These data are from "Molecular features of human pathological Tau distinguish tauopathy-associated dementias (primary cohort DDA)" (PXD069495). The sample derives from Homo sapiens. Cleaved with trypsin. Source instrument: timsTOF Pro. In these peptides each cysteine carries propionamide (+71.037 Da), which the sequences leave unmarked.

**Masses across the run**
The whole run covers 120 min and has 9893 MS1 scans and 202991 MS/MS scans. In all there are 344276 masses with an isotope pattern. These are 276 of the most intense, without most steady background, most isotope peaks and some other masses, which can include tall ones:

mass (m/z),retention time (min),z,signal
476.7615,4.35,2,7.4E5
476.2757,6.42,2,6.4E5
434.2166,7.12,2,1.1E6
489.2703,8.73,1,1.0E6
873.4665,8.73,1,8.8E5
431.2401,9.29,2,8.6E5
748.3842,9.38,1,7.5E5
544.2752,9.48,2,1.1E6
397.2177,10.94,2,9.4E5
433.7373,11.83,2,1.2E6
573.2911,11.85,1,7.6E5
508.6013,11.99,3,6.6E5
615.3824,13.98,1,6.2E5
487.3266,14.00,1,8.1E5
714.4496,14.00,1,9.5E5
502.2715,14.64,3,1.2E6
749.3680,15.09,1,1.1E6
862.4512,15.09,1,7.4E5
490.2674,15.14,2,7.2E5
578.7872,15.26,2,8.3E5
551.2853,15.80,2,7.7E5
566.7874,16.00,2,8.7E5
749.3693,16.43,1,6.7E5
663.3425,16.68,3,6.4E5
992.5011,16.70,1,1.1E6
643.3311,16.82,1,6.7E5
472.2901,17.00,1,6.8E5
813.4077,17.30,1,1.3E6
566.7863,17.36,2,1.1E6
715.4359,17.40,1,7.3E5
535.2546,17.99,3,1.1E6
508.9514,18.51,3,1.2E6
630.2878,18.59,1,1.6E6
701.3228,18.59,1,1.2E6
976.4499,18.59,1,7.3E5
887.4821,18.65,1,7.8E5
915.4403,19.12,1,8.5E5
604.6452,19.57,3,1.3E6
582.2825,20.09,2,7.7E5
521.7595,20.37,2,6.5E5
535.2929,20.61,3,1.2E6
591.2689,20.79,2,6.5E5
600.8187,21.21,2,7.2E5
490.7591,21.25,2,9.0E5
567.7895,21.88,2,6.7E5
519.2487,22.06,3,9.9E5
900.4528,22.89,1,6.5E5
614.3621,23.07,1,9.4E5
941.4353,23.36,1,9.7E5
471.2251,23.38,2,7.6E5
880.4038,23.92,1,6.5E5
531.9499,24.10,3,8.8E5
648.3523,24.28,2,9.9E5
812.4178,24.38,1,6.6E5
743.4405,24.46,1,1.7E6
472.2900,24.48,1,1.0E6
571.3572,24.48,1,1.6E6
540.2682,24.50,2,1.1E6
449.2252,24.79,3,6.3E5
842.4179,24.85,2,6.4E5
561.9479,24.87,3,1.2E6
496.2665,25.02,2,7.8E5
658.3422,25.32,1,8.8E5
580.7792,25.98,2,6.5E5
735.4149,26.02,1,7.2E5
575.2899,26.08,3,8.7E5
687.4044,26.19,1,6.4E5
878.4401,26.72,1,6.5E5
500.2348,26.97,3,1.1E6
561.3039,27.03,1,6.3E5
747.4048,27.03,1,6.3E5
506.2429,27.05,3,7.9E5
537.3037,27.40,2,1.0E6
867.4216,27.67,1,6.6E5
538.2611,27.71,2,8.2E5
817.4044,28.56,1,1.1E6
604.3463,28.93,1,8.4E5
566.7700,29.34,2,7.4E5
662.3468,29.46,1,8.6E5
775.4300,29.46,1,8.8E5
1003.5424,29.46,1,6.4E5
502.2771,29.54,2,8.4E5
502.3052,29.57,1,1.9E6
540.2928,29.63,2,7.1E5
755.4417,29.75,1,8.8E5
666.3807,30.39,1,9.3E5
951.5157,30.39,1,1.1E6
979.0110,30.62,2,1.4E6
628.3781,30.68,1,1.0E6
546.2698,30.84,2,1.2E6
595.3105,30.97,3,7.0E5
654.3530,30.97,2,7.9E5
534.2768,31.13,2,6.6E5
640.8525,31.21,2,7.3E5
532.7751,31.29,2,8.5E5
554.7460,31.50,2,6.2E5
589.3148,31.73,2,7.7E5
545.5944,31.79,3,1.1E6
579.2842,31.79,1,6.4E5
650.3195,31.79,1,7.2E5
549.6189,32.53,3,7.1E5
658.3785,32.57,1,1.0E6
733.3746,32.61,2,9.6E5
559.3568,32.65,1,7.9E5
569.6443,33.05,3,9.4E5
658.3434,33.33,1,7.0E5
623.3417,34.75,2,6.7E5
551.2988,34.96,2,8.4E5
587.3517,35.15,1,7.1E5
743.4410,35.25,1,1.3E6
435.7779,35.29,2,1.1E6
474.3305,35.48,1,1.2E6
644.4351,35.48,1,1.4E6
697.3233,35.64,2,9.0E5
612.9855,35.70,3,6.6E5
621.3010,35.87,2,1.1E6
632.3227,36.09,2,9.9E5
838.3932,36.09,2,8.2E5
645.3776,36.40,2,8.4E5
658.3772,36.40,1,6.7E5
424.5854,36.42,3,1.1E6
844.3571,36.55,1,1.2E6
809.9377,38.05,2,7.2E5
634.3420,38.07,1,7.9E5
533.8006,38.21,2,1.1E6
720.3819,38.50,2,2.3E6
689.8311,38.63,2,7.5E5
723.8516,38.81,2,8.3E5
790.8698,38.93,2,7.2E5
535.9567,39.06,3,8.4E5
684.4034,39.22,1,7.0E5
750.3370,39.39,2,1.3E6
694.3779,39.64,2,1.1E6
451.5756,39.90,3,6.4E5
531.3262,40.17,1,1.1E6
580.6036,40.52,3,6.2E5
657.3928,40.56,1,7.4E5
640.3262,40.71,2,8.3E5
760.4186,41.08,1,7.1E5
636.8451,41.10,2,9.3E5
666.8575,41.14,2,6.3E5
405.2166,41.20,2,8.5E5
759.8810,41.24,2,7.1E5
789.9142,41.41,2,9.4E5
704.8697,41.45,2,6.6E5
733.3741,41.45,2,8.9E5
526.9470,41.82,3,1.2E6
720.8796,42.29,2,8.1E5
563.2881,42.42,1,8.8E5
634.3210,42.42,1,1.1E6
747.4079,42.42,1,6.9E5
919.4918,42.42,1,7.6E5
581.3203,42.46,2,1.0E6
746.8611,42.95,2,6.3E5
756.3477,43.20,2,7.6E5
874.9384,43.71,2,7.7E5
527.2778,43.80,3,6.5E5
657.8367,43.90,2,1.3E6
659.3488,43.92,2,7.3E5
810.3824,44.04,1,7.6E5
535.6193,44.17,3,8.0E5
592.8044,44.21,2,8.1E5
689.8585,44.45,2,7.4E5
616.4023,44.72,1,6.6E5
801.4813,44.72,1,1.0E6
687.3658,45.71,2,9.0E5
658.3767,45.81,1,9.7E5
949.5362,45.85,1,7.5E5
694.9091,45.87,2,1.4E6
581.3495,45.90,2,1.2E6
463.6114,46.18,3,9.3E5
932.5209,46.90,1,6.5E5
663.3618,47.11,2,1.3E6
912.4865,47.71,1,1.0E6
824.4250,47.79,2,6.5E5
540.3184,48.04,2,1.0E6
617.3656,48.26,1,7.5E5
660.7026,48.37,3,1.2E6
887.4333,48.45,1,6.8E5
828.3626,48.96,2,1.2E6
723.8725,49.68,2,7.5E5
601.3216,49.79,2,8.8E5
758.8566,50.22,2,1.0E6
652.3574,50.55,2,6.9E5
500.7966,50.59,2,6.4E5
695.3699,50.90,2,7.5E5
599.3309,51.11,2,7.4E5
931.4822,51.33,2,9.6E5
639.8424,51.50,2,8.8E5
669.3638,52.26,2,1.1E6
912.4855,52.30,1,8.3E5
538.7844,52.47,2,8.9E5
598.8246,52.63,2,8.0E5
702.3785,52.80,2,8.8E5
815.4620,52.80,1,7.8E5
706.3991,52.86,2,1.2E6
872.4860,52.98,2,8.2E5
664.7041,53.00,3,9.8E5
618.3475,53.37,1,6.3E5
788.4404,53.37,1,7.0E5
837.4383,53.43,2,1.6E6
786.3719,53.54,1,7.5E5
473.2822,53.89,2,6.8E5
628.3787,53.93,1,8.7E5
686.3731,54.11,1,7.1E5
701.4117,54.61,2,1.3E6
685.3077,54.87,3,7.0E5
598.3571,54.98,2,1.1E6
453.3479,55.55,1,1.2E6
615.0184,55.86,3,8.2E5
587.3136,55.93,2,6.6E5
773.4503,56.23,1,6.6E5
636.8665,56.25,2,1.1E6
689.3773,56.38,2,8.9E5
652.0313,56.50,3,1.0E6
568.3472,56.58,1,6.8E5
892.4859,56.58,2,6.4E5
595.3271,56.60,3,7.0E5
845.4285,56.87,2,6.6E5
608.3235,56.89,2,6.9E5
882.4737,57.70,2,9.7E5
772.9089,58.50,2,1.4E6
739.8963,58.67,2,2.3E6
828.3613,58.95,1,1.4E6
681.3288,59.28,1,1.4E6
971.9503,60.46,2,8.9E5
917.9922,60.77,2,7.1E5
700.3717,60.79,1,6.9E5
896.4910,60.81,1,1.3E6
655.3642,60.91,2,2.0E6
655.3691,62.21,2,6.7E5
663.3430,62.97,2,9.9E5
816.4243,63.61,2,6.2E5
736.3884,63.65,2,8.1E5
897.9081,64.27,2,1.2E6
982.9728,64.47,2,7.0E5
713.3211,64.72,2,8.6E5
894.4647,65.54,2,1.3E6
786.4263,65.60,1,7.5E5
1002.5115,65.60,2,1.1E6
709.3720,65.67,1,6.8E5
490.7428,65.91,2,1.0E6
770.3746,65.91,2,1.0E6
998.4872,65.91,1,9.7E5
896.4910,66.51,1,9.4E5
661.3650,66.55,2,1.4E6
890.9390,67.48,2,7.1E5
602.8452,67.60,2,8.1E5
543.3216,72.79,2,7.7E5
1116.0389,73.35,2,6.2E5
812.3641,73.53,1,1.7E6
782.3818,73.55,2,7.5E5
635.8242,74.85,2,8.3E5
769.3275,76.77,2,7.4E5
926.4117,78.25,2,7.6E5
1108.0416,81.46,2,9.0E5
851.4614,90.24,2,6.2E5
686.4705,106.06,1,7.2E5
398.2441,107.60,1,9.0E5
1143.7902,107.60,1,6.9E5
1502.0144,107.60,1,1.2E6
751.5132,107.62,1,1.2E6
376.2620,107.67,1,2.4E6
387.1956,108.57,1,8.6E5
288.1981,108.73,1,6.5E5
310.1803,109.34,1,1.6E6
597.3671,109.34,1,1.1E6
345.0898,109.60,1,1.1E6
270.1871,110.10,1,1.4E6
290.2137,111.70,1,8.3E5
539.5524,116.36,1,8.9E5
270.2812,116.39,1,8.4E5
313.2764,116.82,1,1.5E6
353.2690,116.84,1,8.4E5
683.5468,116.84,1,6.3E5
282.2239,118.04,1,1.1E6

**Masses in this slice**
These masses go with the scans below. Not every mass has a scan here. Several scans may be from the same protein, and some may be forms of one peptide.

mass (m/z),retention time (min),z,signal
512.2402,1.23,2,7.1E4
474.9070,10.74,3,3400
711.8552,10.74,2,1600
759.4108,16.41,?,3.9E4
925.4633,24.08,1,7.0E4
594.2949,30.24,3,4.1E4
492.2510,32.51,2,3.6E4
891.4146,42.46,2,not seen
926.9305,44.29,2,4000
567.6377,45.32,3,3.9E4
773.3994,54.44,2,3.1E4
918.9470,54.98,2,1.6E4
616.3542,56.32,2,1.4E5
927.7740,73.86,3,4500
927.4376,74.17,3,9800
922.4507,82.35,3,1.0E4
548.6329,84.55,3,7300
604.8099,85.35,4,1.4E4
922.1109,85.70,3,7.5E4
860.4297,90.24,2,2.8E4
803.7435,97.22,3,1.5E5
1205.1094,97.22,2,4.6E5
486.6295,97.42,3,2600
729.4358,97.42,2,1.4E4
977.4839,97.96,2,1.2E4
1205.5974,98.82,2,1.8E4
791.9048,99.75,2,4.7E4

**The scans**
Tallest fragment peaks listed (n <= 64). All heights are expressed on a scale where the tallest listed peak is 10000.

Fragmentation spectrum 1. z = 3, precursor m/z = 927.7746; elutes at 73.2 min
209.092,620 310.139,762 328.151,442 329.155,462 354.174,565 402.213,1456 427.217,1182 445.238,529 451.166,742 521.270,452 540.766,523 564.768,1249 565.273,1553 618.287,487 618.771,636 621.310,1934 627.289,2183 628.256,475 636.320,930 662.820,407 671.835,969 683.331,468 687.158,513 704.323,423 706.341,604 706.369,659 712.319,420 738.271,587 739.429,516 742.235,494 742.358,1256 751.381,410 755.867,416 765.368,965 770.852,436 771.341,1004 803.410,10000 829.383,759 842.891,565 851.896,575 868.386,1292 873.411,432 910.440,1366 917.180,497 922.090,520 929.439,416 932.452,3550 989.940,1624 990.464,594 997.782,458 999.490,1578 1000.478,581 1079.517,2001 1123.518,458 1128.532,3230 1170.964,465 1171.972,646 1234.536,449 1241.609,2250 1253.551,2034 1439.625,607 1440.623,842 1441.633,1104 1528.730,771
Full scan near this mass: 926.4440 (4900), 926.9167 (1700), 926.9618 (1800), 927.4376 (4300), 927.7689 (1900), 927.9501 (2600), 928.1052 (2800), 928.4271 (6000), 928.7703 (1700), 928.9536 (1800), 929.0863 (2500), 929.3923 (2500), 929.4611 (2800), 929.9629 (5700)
Fragment matches:
521.270  y4+
706.369  y6+ +AN
803.410  y7+ +P
402.213  y7++
932.452  y8+ +E
1079.517  y9+ +F
1253.551  y10+ +C
627.289  y10++
1439.625  y12+ +N[Deamidated]A
770.852  y13++ +T
742.358  b6+
829.383  b7+ +S
999.490  b9+ +VA
1128.532  b10+ +E
564.768  b10++
1241.609  b11+ +I
621.310  b11++
671.835  b12++ +T
1528.730  b14+ +N[Deamidated]A
851.896  b15++ +C
989.940  b17++ +FE
618.287  y5-NH3+
618.771  y10-NH3++
910.440  b8-H2O+
662.820  b12-H2O++
755.867  b14-H2O++
842.891  b15-H2O++
922.090  precursor-NH3+++
451.166  internal CFE
565.273  b10++ isotope
1440.623  y12+ isotope
1441.633  y12+ 2nd isotope
Possible peptides:
#1 AYHEQLSVAEITN[Deamidated]ACFEPANQM[Oxidation]VK	0.95
From: Tubulin alpha-1A chain (TUBA1A, Q71U36) (or a close relative)

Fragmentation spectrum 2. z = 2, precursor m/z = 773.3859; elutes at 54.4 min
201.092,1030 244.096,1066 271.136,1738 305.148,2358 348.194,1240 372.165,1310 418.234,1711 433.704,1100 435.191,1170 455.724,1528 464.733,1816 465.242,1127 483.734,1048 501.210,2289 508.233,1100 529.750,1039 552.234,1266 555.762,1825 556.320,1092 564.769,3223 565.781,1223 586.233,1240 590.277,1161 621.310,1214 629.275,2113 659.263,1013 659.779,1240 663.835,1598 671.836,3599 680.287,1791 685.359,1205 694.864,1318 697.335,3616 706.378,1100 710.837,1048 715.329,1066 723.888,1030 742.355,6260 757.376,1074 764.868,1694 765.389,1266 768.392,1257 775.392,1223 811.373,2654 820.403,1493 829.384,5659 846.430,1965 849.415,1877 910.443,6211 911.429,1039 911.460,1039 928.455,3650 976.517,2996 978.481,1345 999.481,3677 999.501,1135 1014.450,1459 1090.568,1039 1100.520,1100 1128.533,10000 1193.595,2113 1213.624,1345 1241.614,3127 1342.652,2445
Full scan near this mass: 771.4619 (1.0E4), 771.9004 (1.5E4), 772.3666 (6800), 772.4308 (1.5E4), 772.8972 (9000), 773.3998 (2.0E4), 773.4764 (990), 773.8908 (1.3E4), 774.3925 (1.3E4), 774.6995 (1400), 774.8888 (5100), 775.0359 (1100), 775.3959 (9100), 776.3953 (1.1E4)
Relative to scan 1, the neutral mass is about 1235.54 Da lighter. The peaks in common include that scan's b6+, b7+, b9+, b10+, b10++, b11+, b11++ and b12++.
Fragment matches:
305.148  y3+ +TNA
418.234  y4+ +I
372.165  b3+ +AYH
501.210  b4+ +E
629.275  b5+ +Q
742.355  b6+ +L
829.384  b7+ +S
928.455  b8+ +V
464.733  b8++
999.481  b9+ +A
1128.533  b10+ +E
564.769  b10++
1241.614  b11+ +I
621.310  b11++
1342.652  b12+ +T
671.836  b12++
811.373  b7-H2O+
910.443  b8-H2O+
911.429  b8-NH3+
455.724  b8-H2O++
555.762  b10-H2O++
1213.624  a11+
764.868  precursor-NH3++
Possible peptides:
#1 AYHEQLSVAEITNA	0.99
From: Tubulin alpha-1A chain (TUBA1A, Q71U36) (or a close relative)

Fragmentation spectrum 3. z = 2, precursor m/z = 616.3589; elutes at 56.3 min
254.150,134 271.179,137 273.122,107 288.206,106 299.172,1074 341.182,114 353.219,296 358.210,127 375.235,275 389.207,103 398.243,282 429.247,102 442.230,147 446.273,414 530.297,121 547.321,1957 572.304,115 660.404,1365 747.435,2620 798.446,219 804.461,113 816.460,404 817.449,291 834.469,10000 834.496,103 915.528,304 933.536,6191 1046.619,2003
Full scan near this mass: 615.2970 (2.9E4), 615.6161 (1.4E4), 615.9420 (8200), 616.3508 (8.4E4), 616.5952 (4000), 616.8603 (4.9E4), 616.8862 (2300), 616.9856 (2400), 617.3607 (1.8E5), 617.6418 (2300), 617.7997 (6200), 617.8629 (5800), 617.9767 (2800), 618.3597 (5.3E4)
Fragment matches:
288.206  y2+ +LR
375.235  y3+ +S
446.273  y4+ +A
547.321  y5+ +T
660.404  y6+ +I
747.435  y7+ +S
834.469  y8+ +S
933.536  y9+ +V
1046.619  y10+ +I
299.172  b3+ +GQI
398.243  b4+ +V
572.304  b6+ +SS
358.210  y3-NH3+
429.247  y4-NH3+
530.297  y5-NH3+
816.460  y8-H2O+
817.449  y8-NH3+
915.528  y9-H2O+
271.179  a3+
Possible peptides:
#1 GQIVSSITASLR	0.99
From: Tubulin alpha-1A chain (TUBA1A, Q71U36) (or a close relative)

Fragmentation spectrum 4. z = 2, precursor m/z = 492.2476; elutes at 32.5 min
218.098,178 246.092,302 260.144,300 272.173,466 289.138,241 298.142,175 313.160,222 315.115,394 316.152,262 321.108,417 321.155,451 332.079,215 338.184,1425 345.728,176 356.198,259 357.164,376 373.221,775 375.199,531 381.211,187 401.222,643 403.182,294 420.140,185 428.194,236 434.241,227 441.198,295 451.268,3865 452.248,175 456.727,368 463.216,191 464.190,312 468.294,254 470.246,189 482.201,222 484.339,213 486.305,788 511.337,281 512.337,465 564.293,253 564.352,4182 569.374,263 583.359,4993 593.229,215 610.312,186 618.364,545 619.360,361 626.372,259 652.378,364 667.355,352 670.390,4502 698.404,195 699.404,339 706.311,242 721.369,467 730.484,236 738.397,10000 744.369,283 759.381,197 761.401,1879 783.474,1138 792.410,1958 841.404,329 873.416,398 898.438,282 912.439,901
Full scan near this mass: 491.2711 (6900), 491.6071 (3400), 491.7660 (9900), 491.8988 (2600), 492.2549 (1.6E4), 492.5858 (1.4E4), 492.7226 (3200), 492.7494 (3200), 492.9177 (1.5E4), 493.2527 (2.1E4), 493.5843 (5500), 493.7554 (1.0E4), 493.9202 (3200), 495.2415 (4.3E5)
Fragment matches:
338.184  y2+ +YR
451.268  y3+ +L
564.352  y4+ +L
738.397  y5+ +C
912.439  y6+ +C
456.727  y6++
246.092  b2+ +AC
420.140  b3+ +C
321.155  y2-NH3+
434.241  y3-NH3+
721.369  y5-NH3+
218.098  a2+
401.222  internal CLL
Possible peptides:
#1 ACCLLYR	0.99
From: Tubulin alpha-1A chain (TUBA1A, Q71U36) (or a close relative)

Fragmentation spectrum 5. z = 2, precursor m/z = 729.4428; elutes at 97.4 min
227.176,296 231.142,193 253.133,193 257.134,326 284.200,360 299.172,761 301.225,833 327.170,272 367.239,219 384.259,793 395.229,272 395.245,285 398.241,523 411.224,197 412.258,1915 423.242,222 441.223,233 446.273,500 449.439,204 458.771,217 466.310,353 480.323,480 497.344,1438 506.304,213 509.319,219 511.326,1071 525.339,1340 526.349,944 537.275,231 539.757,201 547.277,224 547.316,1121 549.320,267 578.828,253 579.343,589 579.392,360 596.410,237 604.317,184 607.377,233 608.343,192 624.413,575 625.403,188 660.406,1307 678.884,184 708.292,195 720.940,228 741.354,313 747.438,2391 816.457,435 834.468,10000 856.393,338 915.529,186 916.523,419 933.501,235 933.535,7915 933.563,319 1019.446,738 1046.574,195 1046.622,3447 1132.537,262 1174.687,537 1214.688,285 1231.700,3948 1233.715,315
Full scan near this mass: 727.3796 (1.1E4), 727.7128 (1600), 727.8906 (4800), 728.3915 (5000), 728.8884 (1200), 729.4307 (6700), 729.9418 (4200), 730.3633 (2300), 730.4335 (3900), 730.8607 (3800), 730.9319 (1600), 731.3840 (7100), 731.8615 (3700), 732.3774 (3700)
Relative to scan 3, the neutral mass is about 226.17 Da heavier. Recurring here: scan 3's y4+, y5+, y6+, y7+, y8+, y9+ and y10+. Shifted by that mass: that scan's b3+ to 525.339 (b5+ here), b4+ to 624.413 (b6+ here).
Fragment matches:
446.273  y4+
547.316  y5+ +T
660.406  y6+ +I
747.438  y7+ +S
834.468  y8+ +S
933.535  y9+ +V
1046.622  y10+ +I
1174.687  y11+ +Q
1231.700  y12+ +G
227.176  b2+ +LI
284.200  b3+ +G
412.258  b4+ +Q
525.339  b5+ +I
624.413  b6+ +V
816.457  y8-H2O+
915.529  y9-H2O+
916.523  y9-NH3+
1214.688  y12-NH3+
395.229  b4-NH3+
607.377  b6-NH3+
384.259  a4+
497.344  a5+
596.410  a6+
299.172  internal IGQ
398.241  internal GQIV
Possible peptides:
#1 LIGQIVSSITASLR	0.99
From: Tubulin alpha-1A chain (TUBA1A, Q71U36) (or a close relative)

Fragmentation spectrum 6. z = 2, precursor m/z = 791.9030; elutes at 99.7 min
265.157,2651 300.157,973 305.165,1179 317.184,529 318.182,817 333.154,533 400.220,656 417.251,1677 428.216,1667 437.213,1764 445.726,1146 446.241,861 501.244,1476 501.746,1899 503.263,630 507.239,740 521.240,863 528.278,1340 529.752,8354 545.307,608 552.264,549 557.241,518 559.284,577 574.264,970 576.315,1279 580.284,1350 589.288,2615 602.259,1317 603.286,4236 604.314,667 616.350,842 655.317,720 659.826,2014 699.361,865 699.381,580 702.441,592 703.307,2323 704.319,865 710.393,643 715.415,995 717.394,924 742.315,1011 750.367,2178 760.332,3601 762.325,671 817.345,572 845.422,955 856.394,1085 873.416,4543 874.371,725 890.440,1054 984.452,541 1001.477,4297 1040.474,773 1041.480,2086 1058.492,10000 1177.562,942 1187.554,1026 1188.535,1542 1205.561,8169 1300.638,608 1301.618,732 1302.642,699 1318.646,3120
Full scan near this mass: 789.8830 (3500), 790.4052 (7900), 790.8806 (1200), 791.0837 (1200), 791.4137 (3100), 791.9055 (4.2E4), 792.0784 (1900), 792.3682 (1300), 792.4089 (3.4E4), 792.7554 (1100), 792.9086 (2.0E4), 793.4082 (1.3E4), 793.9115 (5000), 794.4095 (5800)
Fragment matches:
265.157  y2+ +VF
710.393  y6+
300.157  b3+ +LAD
428.216  b4+ +Q
602.259  b5+ +C
703.307  b6+ +T
760.332  b7+ +G
873.416  b8+ +L
1001.477  b9+ +Q
1058.492  b10+ +G
1205.561  b11+ +F
1318.646  b12+ +L
742.315  b7-H2O+
856.394  b8-NH3+
984.452  b9-NH3+
1040.474  b10-H2O+
1041.480  b10-NH3+
1187.554  b11-H2O+
1188.535  b11-NH3+
1300.638  b12-H2O+
1301.618  b12-NH3+
400.220  a4+
574.264  a5+
845.422  a8+
318.182  internal GFL
333.154  internal QGF
417.251  internal GFLV
446.241  internal LQGF
Possible peptides:
#1 LADQCTGLQGFLVF	0.99
From: Tubulin alpha-1A chain (TUBA1A, Q71U36) (or a close relative)

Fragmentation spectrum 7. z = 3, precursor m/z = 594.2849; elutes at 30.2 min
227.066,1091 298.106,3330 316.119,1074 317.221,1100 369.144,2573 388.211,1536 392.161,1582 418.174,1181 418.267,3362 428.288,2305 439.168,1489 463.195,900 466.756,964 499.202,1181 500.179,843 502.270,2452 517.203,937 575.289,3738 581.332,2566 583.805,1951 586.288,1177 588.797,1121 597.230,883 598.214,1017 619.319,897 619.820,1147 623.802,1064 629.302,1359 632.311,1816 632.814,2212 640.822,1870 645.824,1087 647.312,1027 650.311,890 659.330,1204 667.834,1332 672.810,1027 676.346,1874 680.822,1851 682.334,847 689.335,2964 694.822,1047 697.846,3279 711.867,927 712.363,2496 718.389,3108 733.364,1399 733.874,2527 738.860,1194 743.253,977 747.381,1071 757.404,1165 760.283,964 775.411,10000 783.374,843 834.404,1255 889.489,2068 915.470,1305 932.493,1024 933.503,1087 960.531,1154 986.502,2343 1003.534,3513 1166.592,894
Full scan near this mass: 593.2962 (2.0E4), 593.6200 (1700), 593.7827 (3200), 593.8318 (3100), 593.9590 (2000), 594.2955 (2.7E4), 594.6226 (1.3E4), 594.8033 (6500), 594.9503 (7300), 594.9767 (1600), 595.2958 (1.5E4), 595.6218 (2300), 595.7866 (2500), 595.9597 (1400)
Fragment matches:
317.221  y3+ +IGK
418.267  y4+ +T
581.332  y5+ +Y
718.389  y6+ +H
775.411  y7+ +G
388.211  y7++
932.493  y8+ +R[Deamidated]
466.756  y8++
1003.534  y9+ +A
502.270  y9++
1166.592  y10+ +Y
583.805  y10++
640.822  y11++ +N
697.846  y12++ +N
733.364  y13++ +A
316.119  b3+ +EDA
757.404  y7-H2O+
915.470  y8-NH3+
986.502  y9-NH3+
575.289  y10-NH3++
632.311  y11-NH3++
689.335  y12-NH3++
227.066  b2-H2O+
298.106  b3-H2O+
369.144  b4-H2O+
597.230  b6-H2O+
598.214  b6-NH3+
760.283  b7-H2O+
392.161  internal NNY
463.195  internal ANNY
632.814  y11-NH3++ isotope
933.503  y8+ isotope
Possible peptides:
#1 EDAANNYAR[Deamidated]GHYTIGK	0.90
From: Tubulin alpha-1A chain (TUBA1A, Q71U36) (or a close relative)

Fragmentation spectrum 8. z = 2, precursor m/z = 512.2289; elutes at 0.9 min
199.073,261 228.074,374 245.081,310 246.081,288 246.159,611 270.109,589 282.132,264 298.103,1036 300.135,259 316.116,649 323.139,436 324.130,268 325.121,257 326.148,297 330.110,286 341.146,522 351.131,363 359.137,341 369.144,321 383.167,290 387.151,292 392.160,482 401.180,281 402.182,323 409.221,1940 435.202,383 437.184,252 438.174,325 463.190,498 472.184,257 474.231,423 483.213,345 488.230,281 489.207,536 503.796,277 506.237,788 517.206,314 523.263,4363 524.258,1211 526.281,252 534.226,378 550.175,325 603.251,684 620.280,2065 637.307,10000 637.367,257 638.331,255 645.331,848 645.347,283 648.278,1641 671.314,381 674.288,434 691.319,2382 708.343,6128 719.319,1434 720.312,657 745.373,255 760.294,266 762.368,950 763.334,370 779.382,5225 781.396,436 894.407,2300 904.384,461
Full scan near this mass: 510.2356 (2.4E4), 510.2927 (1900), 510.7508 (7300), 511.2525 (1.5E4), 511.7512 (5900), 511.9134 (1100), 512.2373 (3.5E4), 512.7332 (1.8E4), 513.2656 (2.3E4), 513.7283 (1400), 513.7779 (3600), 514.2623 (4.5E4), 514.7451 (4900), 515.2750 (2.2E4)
Fragment matches:
246.159  y2+ +AR
409.221  y3+ +Y
523.263  y4+ +N
637.307  y5+ +N
708.343  y6+ +A
779.382  y7+ +A
894.407  y8+ +D
245.081  b2+ +ED
316.116  b3+ +A
387.151  b4+ +A
506.237  y4-NH3+
620.280  y5-NH3+
691.319  y6-NH3+
298.103  b3-H2O+
369.144  b4-H2O+
760.294  b7-H2O+
392.160  internal NNY
Possible peptides:
#1 EDAANNYAR	0.99
From: Tubulin alpha-1A chain (TUBA1A, Q71U36) (or a close relative)

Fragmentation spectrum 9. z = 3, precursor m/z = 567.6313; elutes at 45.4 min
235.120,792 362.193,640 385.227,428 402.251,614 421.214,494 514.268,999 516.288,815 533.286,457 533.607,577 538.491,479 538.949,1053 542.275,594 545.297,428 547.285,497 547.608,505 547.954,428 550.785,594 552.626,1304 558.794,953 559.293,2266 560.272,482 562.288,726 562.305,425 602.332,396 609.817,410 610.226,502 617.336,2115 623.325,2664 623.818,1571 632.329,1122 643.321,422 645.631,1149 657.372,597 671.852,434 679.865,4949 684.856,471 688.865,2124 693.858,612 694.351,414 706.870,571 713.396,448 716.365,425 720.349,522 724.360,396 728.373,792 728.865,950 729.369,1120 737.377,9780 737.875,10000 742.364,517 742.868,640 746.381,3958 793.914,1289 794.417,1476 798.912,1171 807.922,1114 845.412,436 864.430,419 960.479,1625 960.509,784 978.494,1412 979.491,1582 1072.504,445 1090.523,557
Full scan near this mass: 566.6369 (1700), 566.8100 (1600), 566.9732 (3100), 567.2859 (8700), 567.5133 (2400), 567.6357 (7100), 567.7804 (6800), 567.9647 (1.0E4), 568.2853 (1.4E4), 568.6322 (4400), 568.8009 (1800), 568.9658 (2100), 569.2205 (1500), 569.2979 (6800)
Fragment matches: nothing assigned
Possible peptides: unidentified

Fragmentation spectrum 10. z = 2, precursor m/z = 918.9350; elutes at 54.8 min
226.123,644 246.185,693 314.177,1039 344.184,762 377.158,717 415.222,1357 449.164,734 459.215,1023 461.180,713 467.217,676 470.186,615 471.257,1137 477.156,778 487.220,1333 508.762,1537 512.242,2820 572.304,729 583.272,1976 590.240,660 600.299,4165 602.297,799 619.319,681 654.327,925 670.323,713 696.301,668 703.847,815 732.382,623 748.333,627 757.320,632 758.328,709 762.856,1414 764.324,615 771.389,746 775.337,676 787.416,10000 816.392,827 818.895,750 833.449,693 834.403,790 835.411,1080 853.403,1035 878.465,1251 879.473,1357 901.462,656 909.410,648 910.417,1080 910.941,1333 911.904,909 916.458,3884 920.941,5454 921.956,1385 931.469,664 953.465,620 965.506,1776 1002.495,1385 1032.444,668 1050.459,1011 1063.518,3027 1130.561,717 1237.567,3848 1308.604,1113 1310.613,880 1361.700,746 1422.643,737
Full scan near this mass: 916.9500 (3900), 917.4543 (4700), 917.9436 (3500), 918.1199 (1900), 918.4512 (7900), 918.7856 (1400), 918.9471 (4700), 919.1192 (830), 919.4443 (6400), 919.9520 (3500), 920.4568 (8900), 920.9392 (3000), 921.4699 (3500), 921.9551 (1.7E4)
Fragment matches:
246.185  y2+ +VK
619.319  y5+ +NQM
787.416  y7+ +PA
916.458  y8+ +E
1063.518  y9+ +F
1237.567  y10+ +C
1308.604  y11+ +A
1422.643  y12+ +N
818.895  y14++ +IT
314.177  b3+ +AEI
415.222  b4+ +T
600.299  b6+ +NA
1050.459  b9+ +CFE
602.297  y5-NH3+
512.242  b5-NH3+
583.272  b6-NH3+
757.320  b7-NH3+
1032.444  b9-H2O+
572.304  a6+
910.417  precursor-NH3++
344.184  internal EIT
461.180  internal TNAC
Possible peptides:
#1 AEITNACFEPANQMVK	0.99
From: Tubulin alpha-1A chain (TUBA1A, Q71U36) (or a close relative)

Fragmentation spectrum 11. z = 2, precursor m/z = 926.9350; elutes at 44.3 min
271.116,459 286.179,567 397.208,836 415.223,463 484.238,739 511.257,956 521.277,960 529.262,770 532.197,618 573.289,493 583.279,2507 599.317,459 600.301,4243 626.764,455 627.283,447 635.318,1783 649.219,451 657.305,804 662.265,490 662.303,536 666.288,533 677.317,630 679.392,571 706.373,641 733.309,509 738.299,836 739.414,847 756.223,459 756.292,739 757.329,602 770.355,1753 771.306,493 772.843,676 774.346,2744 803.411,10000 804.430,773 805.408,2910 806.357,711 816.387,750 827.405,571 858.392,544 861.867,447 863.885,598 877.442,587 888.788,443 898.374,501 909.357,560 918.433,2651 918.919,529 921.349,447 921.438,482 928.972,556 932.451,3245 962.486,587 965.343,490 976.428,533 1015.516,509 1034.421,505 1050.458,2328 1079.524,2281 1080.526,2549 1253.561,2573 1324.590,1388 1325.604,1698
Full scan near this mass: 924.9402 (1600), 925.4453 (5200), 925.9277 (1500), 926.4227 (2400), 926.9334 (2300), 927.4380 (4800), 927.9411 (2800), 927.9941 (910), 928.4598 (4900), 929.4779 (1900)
Compared with scan 10, this peptide measures about 16.00 Da heavier. Shared peaks include that scan's b4+, b6+ and b9+. Moved by the same mass: scan 10's y5+ to 635.318, y7+ to 803.411, y8+ to 932.451, y9+ to 1079.524, y10+ to 1253.561.
Fragment matches:
521.277  y4+
635.318  y5+ +N
803.411  y7+ +PA
932.451  y8+ +E
1079.524  y9+ +F
1253.561  y10+ +C
627.283  y10++
1324.590  y11+ +A
770.355  y13++ +TN
415.223  b4+
529.262  b5+ +N
600.301  b6+ +A
774.346  b7+ +C
1050.458  b9+ +FE
739.414  y7-CH4SO+
1015.516  y9-CH4SO+
397.208  b4-H2O+
511.257  b5-H2O+
583.279  b6-NH3+
757.329  b7-NH3+
286.179  a3+
918.433  precursor-NH3++
657.305  internal PANQM[Oxidation]V
1080.526  y9+ isotope
1325.604  y11+ isotope
Possible peptides:
#1 AEITNACFEPANQM[Oxidation]VK	0.99
From: Tubulin alpha-1A chain (TUBA1A, Q71U36) (or a close relative)

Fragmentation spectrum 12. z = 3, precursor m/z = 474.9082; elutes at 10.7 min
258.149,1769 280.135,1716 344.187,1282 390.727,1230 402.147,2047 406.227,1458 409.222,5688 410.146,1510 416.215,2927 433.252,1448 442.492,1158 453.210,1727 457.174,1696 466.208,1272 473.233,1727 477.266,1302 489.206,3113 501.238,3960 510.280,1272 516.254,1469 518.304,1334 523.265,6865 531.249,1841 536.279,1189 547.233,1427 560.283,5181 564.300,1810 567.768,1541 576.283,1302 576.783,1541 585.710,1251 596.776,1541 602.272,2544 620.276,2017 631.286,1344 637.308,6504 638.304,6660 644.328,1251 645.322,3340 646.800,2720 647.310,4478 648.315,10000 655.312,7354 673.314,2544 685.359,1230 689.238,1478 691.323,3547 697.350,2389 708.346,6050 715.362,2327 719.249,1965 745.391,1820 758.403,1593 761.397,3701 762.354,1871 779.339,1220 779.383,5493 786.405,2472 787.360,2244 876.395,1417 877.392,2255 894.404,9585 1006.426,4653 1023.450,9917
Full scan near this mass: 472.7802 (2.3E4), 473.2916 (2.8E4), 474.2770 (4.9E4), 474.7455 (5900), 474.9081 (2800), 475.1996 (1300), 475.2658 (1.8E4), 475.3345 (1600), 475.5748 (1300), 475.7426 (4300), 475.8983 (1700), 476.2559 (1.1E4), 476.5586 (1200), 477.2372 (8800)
Against scan 8, this peptide measures about 399.26 Da heavier. Shared peaks include that scan's y3+, y4+, y5+, y6+, y7+ and y8+. Shifted by that mass: scan 8's b2+ to 644.328 (b6+ here), b3+ to 715.362 (b7+ here), b4+ to 786.405 (b8+ here).
Fragment matches:
409.222  y3+ +YAR
523.265  y4+ +N
637.308  y5+ +N
708.346  y6+ +A
779.383  y7+ +A
894.404  y8+ +D
1023.450  y9+ +E
576.283  y10++ +K
655.312  y12++ +TG
644.328  b6+
715.362  b7+ +A
786.405  b8+ +A
620.276  y5-NH3+
691.323  y6-NH3+
762.354  y7-NH3+
876.395  y8-H2O+
877.392  y8-NH3+
1006.426  y9-NH3+
567.768  y10-NH3++
646.800  y12-NH3++
697.350  b7-H2O+
758.403  a8+
416.215  internal TGKE
576.783  y10++ isotope
Possible peptides:
#1 ITGKEDAANNYAR	0.99
From: Tubulin alpha-1A chain (TUBA1A, Q71U36) (or a close relative)

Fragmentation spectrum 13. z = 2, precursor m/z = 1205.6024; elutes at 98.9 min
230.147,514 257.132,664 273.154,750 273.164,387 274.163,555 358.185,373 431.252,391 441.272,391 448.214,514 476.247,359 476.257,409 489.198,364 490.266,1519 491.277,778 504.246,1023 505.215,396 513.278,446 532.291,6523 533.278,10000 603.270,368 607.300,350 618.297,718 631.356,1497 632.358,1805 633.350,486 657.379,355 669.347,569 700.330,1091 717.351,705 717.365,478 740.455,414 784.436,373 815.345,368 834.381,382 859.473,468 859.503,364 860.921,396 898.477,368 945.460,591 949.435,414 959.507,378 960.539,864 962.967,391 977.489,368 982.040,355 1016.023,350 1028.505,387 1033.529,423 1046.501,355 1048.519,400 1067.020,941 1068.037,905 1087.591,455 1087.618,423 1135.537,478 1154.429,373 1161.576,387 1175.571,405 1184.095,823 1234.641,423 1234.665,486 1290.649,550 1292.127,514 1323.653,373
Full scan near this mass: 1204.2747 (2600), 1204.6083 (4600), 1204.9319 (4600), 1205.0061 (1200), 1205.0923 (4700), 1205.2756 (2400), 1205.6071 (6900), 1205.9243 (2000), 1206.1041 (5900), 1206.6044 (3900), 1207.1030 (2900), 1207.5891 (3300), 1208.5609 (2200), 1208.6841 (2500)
Fragment matches:
532.291  y4+
631.356  y5+ +V
1087.591  y9+
1234.665  y10+ +F
504.246  b5+
618.297  b6+ +N
717.351  b7+ +V
945.460  b9+ +DL
1046.501  b10+ +T
1175.571  b11+ +E
700.330  b7-NH3+
815.345  b8-NH3+
1028.505  b10-H2O+
632.358  y5+ isotope
Possible peptides:
#1 FDGALNVDLTEFQTNLVPYPR with an M+1 precursor	0.20
#2 FDGALNVDLTEFQTN[Deamidated]LVPYPR	0.10
#3 another sequence or form	0.70
From: Tubulin alpha-1A chain (TUBA1A, Q71U36) (or a close relative), if the peptide is right

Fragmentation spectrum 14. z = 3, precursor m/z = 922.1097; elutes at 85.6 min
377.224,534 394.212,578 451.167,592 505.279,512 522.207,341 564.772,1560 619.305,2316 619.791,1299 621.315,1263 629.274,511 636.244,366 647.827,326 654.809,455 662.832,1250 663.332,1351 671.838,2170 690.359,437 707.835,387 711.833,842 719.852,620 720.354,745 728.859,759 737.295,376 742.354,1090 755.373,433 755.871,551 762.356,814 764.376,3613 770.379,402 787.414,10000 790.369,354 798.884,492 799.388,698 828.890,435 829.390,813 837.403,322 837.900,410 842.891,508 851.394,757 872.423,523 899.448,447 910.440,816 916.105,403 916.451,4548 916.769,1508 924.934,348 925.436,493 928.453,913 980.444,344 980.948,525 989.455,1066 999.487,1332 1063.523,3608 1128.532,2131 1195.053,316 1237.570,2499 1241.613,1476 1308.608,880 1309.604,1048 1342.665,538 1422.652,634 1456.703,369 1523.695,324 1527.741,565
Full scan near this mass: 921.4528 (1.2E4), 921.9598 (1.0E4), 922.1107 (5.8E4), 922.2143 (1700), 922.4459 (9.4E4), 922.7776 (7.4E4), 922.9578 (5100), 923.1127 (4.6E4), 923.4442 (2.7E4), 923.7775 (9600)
Compared with scan 10, this peptide measures about 927.45 Da heavier. Recurring here: scan 10's y7+, y8+, y9+, y10+, y11+ and y12+. Moved by the same mass: scan 10's b3+ to 1241.613 (b11+ here), b4+ to 1342.665 (b12+ here), b6+ to 1527.741 (b14+ here).
Fragment matches:
377.224  y3+ +MVK
505.279  y4+ +Q
690.359  y6+ +AN
787.414  y7+ +P
394.212  y7++
916.451  y8+ +E
1063.523  y9+ +F
1237.570  y10+ +C
1308.608  y11+ +A
654.809  y11++
1422.652  y12+ +N
711.833  y12++
1523.695  y13+ +T
762.356  y13++
629.274  b5+
742.354  b6+ +L
829.390  b7+ +S
928.453  b8+ +V
999.487  b9+ +A
1128.532  b10+ +E
564.772  b10++
1241.613  b11+ +I
621.315  b11++
1342.665  b12+ +T
671.838  b12++
1456.703  b13+ +N
728.859  b13++
1527.741  b14+ +A
764.376  b14++
851.394  b15++ +C
924.934  b16++ +F
989.455  b17++ +E
1309.604  b23++
770.379  y7-NH3+
910.440  b8-H2O+
662.832  b12-H2O++
663.332  b12-NH3++
719.852  b13-H2O++
720.354  b13-NH3++
755.373  b14-H2O++
755.871  b14-NH3++
842.891  b15-NH3++
980.444  b17-H2O++
980.948  b17-NH3++
916.105  precursor-H2O+++
451.167  internal CFE
925.436  b16++ isotope
Possible peptides:
#1 AYHEQLSVAEITNACFEPANQMVK	0.99
From: Tubulin alpha-1A chain (TUBA1A, Q71U36) (or a close relative)

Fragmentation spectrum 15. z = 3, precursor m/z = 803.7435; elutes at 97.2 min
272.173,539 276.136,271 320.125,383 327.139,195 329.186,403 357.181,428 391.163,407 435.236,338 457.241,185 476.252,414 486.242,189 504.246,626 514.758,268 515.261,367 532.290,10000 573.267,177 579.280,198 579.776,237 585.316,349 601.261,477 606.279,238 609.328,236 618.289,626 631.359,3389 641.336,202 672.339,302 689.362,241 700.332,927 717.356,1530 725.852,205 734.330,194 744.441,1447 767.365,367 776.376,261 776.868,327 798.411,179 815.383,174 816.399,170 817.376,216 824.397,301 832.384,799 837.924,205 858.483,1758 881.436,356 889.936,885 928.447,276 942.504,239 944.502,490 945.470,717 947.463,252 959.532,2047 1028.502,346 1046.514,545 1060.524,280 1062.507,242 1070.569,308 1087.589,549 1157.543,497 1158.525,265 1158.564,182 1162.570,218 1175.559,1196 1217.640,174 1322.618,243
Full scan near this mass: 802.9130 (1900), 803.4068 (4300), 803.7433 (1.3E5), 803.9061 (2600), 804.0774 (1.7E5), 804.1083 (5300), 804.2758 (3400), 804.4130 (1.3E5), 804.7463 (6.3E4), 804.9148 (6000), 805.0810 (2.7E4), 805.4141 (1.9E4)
Fragment matches:
272.173  y2+ +PR
435.236  y3+ +Y
532.290  y4+ +P
631.359  y5+ +V
744.441  y6+ +L
858.483  y7+ +N
959.532  y8+ +T
1087.589  y9+ +Q
320.125  b3+ +FDG
391.163  b4+ +A
504.246  b5+ +L
618.289  b6+ +N
717.356  b7+ +V
832.384  b8+ +D
945.470  b9+ +L
1046.514  b10+ +T
1175.559  b11+ +E
1322.618  b12+ +F
515.261  y4-NH3+
942.504  y8-NH3+
1070.569  y9-NH3+
1217.640  y10-NH3+
609.328  y10-NH3++
837.924  y14-H2O++
486.242  b5-H2O+
601.261  b6-NH3+
700.332  b7-NH3+
928.447  b9-NH3+
1028.502  b10-H2O+
1157.543  b11-H2O+
1158.525  b11-NH3+
476.252  a5+
689.362  a7+
276.136  internal FQ
457.241  internal QTNL
Possible peptides:
#1 FDGALNVDLTEFQTNLVPYPR	0.99
From: Tubulin alpha-1A chain (TUBA1A, Q71U36) (or a close relative)

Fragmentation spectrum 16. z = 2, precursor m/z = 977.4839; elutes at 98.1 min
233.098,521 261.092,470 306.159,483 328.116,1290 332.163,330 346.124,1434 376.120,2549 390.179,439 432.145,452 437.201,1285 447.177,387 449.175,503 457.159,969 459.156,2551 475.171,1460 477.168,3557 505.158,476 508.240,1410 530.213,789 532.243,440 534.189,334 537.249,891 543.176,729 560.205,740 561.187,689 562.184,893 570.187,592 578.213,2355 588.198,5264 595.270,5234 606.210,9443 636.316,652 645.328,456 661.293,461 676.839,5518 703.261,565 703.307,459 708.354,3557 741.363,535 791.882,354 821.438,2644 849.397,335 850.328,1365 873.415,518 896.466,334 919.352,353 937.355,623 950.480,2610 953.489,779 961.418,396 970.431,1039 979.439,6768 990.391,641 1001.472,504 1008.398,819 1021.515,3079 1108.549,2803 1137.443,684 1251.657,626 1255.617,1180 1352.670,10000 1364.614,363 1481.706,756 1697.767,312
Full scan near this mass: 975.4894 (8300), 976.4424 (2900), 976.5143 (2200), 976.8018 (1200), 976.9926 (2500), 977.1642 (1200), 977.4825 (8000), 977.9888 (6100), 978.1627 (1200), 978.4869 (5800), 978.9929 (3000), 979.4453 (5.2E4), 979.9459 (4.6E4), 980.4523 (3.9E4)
Relative to scan 6, the neutral mass is about 371.16 Da heavier. The peaks in common include that scan's b6+, b8+ and b9+. Moved by the same mass: that scan's y2+ to 636.316 (y5+ here).
Fragment matches:
390.179  y3+ +HSF
537.249  y4+ +F
636.316  y5+ +V
896.466  y7+ +FL
953.489  y8+ +G
1251.657  y11+ +GLQ
703.307  b6+
873.415  b8+ +GL
1001.472  b9+ +Q
Possible peptides:
#1 LADQCTGLQGFLVFHSF	0.80
#2 another sequence or form	0.20
From: Tubulin alpha-1A chain (TUBA1A, Q71U36) (or a close relative), if the peptide is right

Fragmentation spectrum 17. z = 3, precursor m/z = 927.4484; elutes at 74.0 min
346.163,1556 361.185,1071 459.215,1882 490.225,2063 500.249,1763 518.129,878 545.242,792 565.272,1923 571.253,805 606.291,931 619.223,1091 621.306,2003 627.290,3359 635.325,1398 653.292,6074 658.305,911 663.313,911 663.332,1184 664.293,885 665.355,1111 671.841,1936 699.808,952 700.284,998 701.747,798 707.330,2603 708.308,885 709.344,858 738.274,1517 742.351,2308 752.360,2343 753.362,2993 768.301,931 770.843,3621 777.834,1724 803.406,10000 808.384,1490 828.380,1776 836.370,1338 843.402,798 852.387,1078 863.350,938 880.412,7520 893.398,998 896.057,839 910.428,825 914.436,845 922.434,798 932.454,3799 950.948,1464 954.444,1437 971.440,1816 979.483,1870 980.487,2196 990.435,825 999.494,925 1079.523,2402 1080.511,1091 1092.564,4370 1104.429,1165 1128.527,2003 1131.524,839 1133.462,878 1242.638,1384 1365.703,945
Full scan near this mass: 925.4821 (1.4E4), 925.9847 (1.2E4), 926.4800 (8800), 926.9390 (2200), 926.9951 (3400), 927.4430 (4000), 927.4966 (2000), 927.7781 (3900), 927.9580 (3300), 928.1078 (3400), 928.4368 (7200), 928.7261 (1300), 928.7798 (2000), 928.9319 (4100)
Fragment matches:
635.325  y5+
803.406  y7+ +PA
932.454  y8+ +E
1079.523  y9+ +F
627.290  y10++ +C
742.351  b6+
999.494  b9+ +SVA
500.249  b9++
1128.527  b10+ +E
621.306  b11++ +I
671.841  b12++ +T
914.436  y8-H2O+
910.428  b8-H2O+
663.313  b12-NH3++
Possible peptides:
#1 AYHEQLSVAEITNACFEPANQM[Oxidation]VK	0.35
#2 another sequence or form	0.65
From: Tubulin alpha-1A chain (TUBA1A, Q71U36) (or a close relative), if the peptide is right

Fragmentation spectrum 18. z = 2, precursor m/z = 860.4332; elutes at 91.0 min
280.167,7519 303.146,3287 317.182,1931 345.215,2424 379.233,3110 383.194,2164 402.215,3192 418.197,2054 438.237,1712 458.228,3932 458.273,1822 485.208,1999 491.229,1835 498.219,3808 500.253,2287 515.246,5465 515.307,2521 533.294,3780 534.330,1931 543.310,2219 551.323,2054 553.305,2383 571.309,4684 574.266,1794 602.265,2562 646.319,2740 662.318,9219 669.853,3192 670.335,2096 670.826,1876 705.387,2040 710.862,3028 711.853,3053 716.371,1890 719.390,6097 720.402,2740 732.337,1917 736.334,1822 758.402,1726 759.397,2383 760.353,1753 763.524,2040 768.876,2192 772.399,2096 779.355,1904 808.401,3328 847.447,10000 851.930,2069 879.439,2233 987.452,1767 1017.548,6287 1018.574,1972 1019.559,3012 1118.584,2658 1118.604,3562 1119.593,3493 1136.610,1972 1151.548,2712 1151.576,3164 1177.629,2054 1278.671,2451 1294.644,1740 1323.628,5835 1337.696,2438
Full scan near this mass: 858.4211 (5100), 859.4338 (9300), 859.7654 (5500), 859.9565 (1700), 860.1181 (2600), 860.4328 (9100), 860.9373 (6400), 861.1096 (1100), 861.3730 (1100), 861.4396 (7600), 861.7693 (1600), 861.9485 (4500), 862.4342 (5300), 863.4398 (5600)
Compared with scan 6, the neutral mass is about 137.06 Da heavier. The peaks in common include scan 6's b5+. Shifted by that mass: that scan's y2+ to 402.215 (y3+ here), y6+ to 847.447 (y7+ here).
Fragment matches:
303.146  y2+ +FH
402.215  y3+ +V
515.307  y4+ +L
719.390  y6+ +GF
847.447  y7+ +Q
1017.548  y9+ +GL
1118.604  y10+ +T
710.862  y12++ +QC
602.265  b5+
574.266  a5+
851.930  precursor-NH3++
Possible peptides:
#1 LADQCTGLQGFLVFH	0.99
From: Tubulin alpha-1A chain (TUBA1A, Q71U36) (or a close relative)

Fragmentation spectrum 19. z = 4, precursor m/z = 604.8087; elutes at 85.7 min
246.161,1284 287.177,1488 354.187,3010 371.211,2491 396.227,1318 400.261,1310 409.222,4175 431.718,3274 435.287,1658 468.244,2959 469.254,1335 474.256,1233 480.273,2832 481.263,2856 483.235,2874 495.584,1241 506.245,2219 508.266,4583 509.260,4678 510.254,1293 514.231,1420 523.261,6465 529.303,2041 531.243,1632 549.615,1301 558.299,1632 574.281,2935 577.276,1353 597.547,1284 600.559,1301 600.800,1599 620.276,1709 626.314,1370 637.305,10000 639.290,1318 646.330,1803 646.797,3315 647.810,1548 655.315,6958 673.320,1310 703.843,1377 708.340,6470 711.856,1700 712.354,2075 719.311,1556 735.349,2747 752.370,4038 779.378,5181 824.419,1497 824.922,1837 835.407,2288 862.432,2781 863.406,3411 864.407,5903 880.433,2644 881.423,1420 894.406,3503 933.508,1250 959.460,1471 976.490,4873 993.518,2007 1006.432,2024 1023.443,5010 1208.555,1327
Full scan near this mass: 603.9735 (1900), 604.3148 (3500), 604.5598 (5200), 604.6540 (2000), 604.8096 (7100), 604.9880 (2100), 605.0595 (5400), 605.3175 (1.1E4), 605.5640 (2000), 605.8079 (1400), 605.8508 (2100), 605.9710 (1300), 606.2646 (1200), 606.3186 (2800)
Fragment matches:
246.161  y2+ +AR
409.222  y3+ +Y
523.261  y4+ +N
637.305  y5+ +N
708.340  y6+ +A
779.378  y7+ +A
894.406  y8+ +D
1023.443  y9+ +E
1208.555  y11+ +GK
655.315  y12++ +T
711.856  y13++ +I
752.370  b6+
880.433  b7+ +Q
993.518  b8+ +L
506.245  y4-NH3+
620.276  y5-NH3+
1006.432  y9-NH3+
646.797  y12-NH3++
371.211  b3-H2O+
508.266  b4-H2O+
509.260  b4-NH3+
735.349  b6-NH3+
862.432  b7-H2O+
863.406  b7-NH3+
431.718  b7-H2O++
976.490  b8-NH3+
468.244  internal PEQL
712.354  y13++ isotope
864.407  b7-NH3+ isotope
Possible peptides:
#1 QLFHPEQLITGKEDAANNYAR with an M+1 precursor	0.90
From: Tubulin alpha-1A chain (TUBA1A, Q71U36) (or a close relative)

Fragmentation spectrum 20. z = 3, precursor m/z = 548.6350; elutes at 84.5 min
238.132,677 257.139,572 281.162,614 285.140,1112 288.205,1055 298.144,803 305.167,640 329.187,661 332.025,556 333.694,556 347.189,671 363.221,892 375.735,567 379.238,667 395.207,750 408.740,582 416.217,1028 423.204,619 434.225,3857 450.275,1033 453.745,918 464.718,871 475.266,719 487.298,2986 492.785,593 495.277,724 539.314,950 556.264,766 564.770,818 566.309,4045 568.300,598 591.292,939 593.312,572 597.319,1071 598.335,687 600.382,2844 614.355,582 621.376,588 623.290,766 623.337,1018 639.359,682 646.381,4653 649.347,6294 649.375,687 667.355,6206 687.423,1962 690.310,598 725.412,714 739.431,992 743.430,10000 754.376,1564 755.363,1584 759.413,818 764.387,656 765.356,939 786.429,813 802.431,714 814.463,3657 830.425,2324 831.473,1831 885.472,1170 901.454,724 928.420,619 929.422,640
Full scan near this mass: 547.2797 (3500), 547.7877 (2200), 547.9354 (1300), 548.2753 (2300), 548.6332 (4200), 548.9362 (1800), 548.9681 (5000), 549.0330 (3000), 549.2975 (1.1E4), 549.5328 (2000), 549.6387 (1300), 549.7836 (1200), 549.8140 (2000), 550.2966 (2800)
Fragment matches:
347.189  y3+ +AEK
434.225  y4+ +S
646.381  y6+ +VI
743.430  y7+ +P
814.463  y8+ +A
285.140  b2+ +HF
495.277  b4+ +PL
566.309  b5+ +A
667.355  b6+ +T
830.425  b7+ +Y
901.454  b8+ +A
649.347  b12++
329.187  y3-H2O+
416.217  y4-H2O+
725.412  y7-H2O+
623.337  y12-NH3++
257.139  a2+
639.359  a6+
802.431  a7+
Possible peptides:
#1 HFPLATYAPVISAEK	0.99
From: Tubulin alpha-1A chain (TUBA1A, Q71U36) (or a close relative)

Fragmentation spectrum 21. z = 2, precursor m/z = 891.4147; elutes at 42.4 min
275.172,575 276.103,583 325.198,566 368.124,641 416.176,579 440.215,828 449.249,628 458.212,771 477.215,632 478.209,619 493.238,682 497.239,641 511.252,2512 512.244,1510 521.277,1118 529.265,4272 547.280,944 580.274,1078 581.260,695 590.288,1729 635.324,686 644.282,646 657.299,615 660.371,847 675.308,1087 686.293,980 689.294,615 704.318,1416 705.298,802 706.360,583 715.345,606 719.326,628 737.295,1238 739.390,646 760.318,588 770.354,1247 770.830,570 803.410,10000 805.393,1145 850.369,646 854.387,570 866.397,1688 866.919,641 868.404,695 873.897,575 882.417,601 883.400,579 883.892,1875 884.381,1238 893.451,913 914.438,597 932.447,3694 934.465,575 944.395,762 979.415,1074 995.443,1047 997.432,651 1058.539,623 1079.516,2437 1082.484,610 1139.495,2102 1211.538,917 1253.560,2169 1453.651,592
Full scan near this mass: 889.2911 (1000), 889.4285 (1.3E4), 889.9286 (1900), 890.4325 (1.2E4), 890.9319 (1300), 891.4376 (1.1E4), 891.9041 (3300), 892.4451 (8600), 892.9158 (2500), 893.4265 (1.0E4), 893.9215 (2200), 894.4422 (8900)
Compared with scan 11, the neutral mass is about 71.04 Da lighter. The peaks in common include that scan's y4+, y5+, y7+, y8+, y9+, y10+ and y13++. Moved by the same mass: scan 11's b6+ to 529.265 (b5+ here), b9+ to 979.415 (b8+ here).
Fragment matches:
521.277  y4+
635.324  y5+ +N
706.360  y6+ +A
803.410  y7+ +P
932.447  y8+ +E
1079.516  y9+ +F
1253.560  y10+ +C
770.354  y13++ +TNA
529.265  b5+
850.369  b7+ +CF
979.415  b8+ +E
914.438  y8-H2O+
458.212  y8-NH3++
440.215  b4-H2O+
511.252  b5-H2O+
512.244  b5-NH3+
686.293  b6-NH3+
882.417  precursor-H2O++
276.103  internal QM[Oxidation]
Possible peptides:
#1 EITNACFEPANQM[Oxidation]VK	0.99
From: Tubulin alpha-1A chain (TUBA1A, Q71U36) (or a close relative)

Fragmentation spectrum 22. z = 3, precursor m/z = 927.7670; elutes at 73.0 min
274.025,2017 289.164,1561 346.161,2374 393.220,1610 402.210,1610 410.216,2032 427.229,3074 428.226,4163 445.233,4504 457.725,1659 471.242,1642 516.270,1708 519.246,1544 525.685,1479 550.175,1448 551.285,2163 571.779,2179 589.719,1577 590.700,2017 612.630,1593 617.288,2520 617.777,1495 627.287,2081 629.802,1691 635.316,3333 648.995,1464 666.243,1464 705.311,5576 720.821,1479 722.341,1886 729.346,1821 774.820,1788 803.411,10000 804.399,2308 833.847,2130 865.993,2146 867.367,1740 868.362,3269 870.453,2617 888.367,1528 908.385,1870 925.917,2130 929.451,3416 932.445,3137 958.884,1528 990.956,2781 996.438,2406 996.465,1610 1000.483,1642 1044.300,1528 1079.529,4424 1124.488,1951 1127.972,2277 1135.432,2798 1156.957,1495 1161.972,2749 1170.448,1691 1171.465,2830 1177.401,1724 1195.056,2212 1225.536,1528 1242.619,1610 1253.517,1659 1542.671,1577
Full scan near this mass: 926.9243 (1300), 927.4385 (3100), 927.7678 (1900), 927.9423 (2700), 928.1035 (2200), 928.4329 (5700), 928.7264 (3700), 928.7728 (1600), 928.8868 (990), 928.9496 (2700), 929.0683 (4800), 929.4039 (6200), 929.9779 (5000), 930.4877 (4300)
Same precursor as scan 1 and at about the same time. A modification may sit on another residue here, which would move the fragments between the two sites. Shared peaks include that scan's y7+, y7++, y8+, y9+ and y10++.
Fragment matches:
393.220  y3+ +M[Oxidation]VK
635.316  y5+ +NQ
803.411  y7+ +PA
402.210  y7++
932.445  y8+ +E
1079.529  y9+ +F
627.287  y10++ +C
929.451  b8+
1000.483  b9+ +A
1242.619  b11+ +EI
729.346  b13++ +TN
1195.056  b21++
457.725  y8-H2O++
720.821  b13-NH3++
Possible peptides:
#1 AYHEQ[Deamidated]LSVAEITNACFEPANQM[Oxidation]VK	0.80
#2 another sequence or form	0.20
From: Tubulin alpha-1A chain (TUBA1A, Q71U36) (or a close relative), if the peptide is right

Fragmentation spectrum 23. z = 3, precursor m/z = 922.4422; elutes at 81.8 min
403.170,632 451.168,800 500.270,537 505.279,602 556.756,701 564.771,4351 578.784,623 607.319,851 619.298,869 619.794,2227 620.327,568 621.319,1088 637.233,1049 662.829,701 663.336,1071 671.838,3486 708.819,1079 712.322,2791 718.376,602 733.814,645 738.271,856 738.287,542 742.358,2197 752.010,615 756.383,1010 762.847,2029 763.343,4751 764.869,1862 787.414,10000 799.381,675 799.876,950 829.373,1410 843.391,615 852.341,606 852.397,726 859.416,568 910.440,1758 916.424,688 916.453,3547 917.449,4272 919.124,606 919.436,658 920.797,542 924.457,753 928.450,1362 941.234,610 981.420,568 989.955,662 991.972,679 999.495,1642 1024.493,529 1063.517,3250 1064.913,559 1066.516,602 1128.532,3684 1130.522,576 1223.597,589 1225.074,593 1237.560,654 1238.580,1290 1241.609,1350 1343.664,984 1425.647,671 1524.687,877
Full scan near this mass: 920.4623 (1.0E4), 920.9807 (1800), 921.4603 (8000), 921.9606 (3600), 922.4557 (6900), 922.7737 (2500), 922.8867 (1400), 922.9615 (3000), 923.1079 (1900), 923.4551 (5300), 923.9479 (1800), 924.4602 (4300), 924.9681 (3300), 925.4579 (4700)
Against scan 14, this peptide measures about 1.00 Da heavier. Recurring here: that scan's b11+, b11++, b12++, y4+, y7+, y8+, y9+ and y10+. Moved by the same mass, divided by the ion's charge: that scan's b14++ to 764.869, b17++ to 989.955, y12++ to 712.322, y13+ to 1524.687, y13++ to 762.847.
Fragment matches:
505.279  y4+
787.414  y7+ +PAN
916.453  y8+ +E
1063.517  y9+ +F
1237.560  y10+ +C
619.298  y10++
712.322  y12++ +N[Deamidated]A
1524.687  y13+ +T
762.847  y13++
919.436  y16++ +AEI
742.358  b6+
829.373  b7+ +S
928.450  b8+ +V
999.495  b9+ +A
1128.532  b10+ +E
564.771  b10++
1241.609  b11+ +I
621.319  b11++
671.838  b12++ +T
764.869  b14++ +N[Deamidated]A
989.955  b17++ +CFE
910.440  b8-H2O+
1223.597  b11-H2O+
662.829  b12-H2O++
843.391  b15-NH3++
981.420  b17-NH3++
916.424  precursor-H2O+++
451.168  internal CFE
663.336  b12-H2O++ isotope
Possible peptides:
#1 AYHEQLSVAEITN[Deamidated]ACFEPANQMVK	0.95
From: Tubulin alpha-1A chain (TUBA1A, Q71U36) (or a close relative)

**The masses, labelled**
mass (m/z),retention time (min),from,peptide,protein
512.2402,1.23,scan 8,EDAANNYAR,TUBA1A (or a close relative)
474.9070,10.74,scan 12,ITGKEDAANNYAR,TUBA1A (or a close relative)
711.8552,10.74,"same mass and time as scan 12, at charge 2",ITGKEDAANNYAR,TUBA1A (or a close relative)
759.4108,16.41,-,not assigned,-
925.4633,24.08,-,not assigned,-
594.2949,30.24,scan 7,EDAANNYAR[Deamidated]GHYTIGK,TUBA1A (or a close relative)
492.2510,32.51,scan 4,ACCLLYR,TUBA1A (or a close relative)
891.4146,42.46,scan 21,EITNACFEPANQM[Oxidation]VK,TUBA1A (or a close relative)
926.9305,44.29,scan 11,AEITNACFEPANQM[Oxidation]VK,TUBA1A (or a close relative)
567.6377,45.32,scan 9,not assigned,-
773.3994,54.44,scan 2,AYHEQLSVAEITNA,TUBA1A (or a close relative)
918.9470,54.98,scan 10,AEITNACFEPANQMVK,TUBA1A (or a close relative)
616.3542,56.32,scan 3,GQIVSSITASLR,TUBA1A (or a close relative)
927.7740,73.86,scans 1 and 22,AYHEQLSVAEITN[Deamidated]ACFEPANQM[Oxidation]VK,TUBA1A (or a close relative)
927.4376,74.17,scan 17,AYHEQLSVAEITNACFEPANQM[Oxidation]VK (only a guess),"TUBA1A (or a close relative), if the peptide is right"
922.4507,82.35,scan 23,AYHEQLSVAEITN[Deamidated]ACFEPANQMVK,TUBA1A (or a close relative)
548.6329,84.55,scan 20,HFPLATYAPVISAEK,TUBA1A (or a close relative)
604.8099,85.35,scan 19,QLFHPEQLITGKEDAANNYAR with an M+1 precursor,TUBA1A (or a close relative)
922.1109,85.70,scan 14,AYHEQLSVAEITNACFEPANQMVK,TUBA1A (or a close relative)
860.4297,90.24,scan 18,LADQCTGLQGFLVFH,TUBA1A (or a close relative)
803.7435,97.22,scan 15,FDGALNVDLTEFQTNLVPYPR,TUBA1A (or a close relative)
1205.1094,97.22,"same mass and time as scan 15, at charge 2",FDGALNVDLTEFQTNLVPYPR,TUBA1A (or a close relative)
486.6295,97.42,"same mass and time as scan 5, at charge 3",LIGQIVSSITASLR,TUBA1A (or a close relative)
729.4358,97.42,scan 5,LIGQIVSSITASLR,TUBA1A (or a close relative)
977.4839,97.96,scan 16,LADQCTGLQGFLVFHSF (uncertain),"TUBA1A (or a close relative), if the peptide is right"
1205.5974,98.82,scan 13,FDGALNVDLTEFQTNLVPYPR with an M+1 precursor (only a guess),"TUBA1A (or a close relative), if the peptide is right"
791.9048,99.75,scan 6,LADQCTGLQGFLVF,TUBA1A (or a close relative)

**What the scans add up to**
- Scans 1, 2, 3, 4, 5, 6, 7, 8, 10, 11, 12, 14, 15, 18, 19, 20, 21 and 23: 15 peptides of Tubulin alpha-1A chain (TUBA1A, Q71U36). These scans cover residues 85-112, 125-139, 230-264, 266-304 and 314-320 of its 451 residues. Each could also come from a close relative. Scans 13, 16, 17 and 22 may belong here too.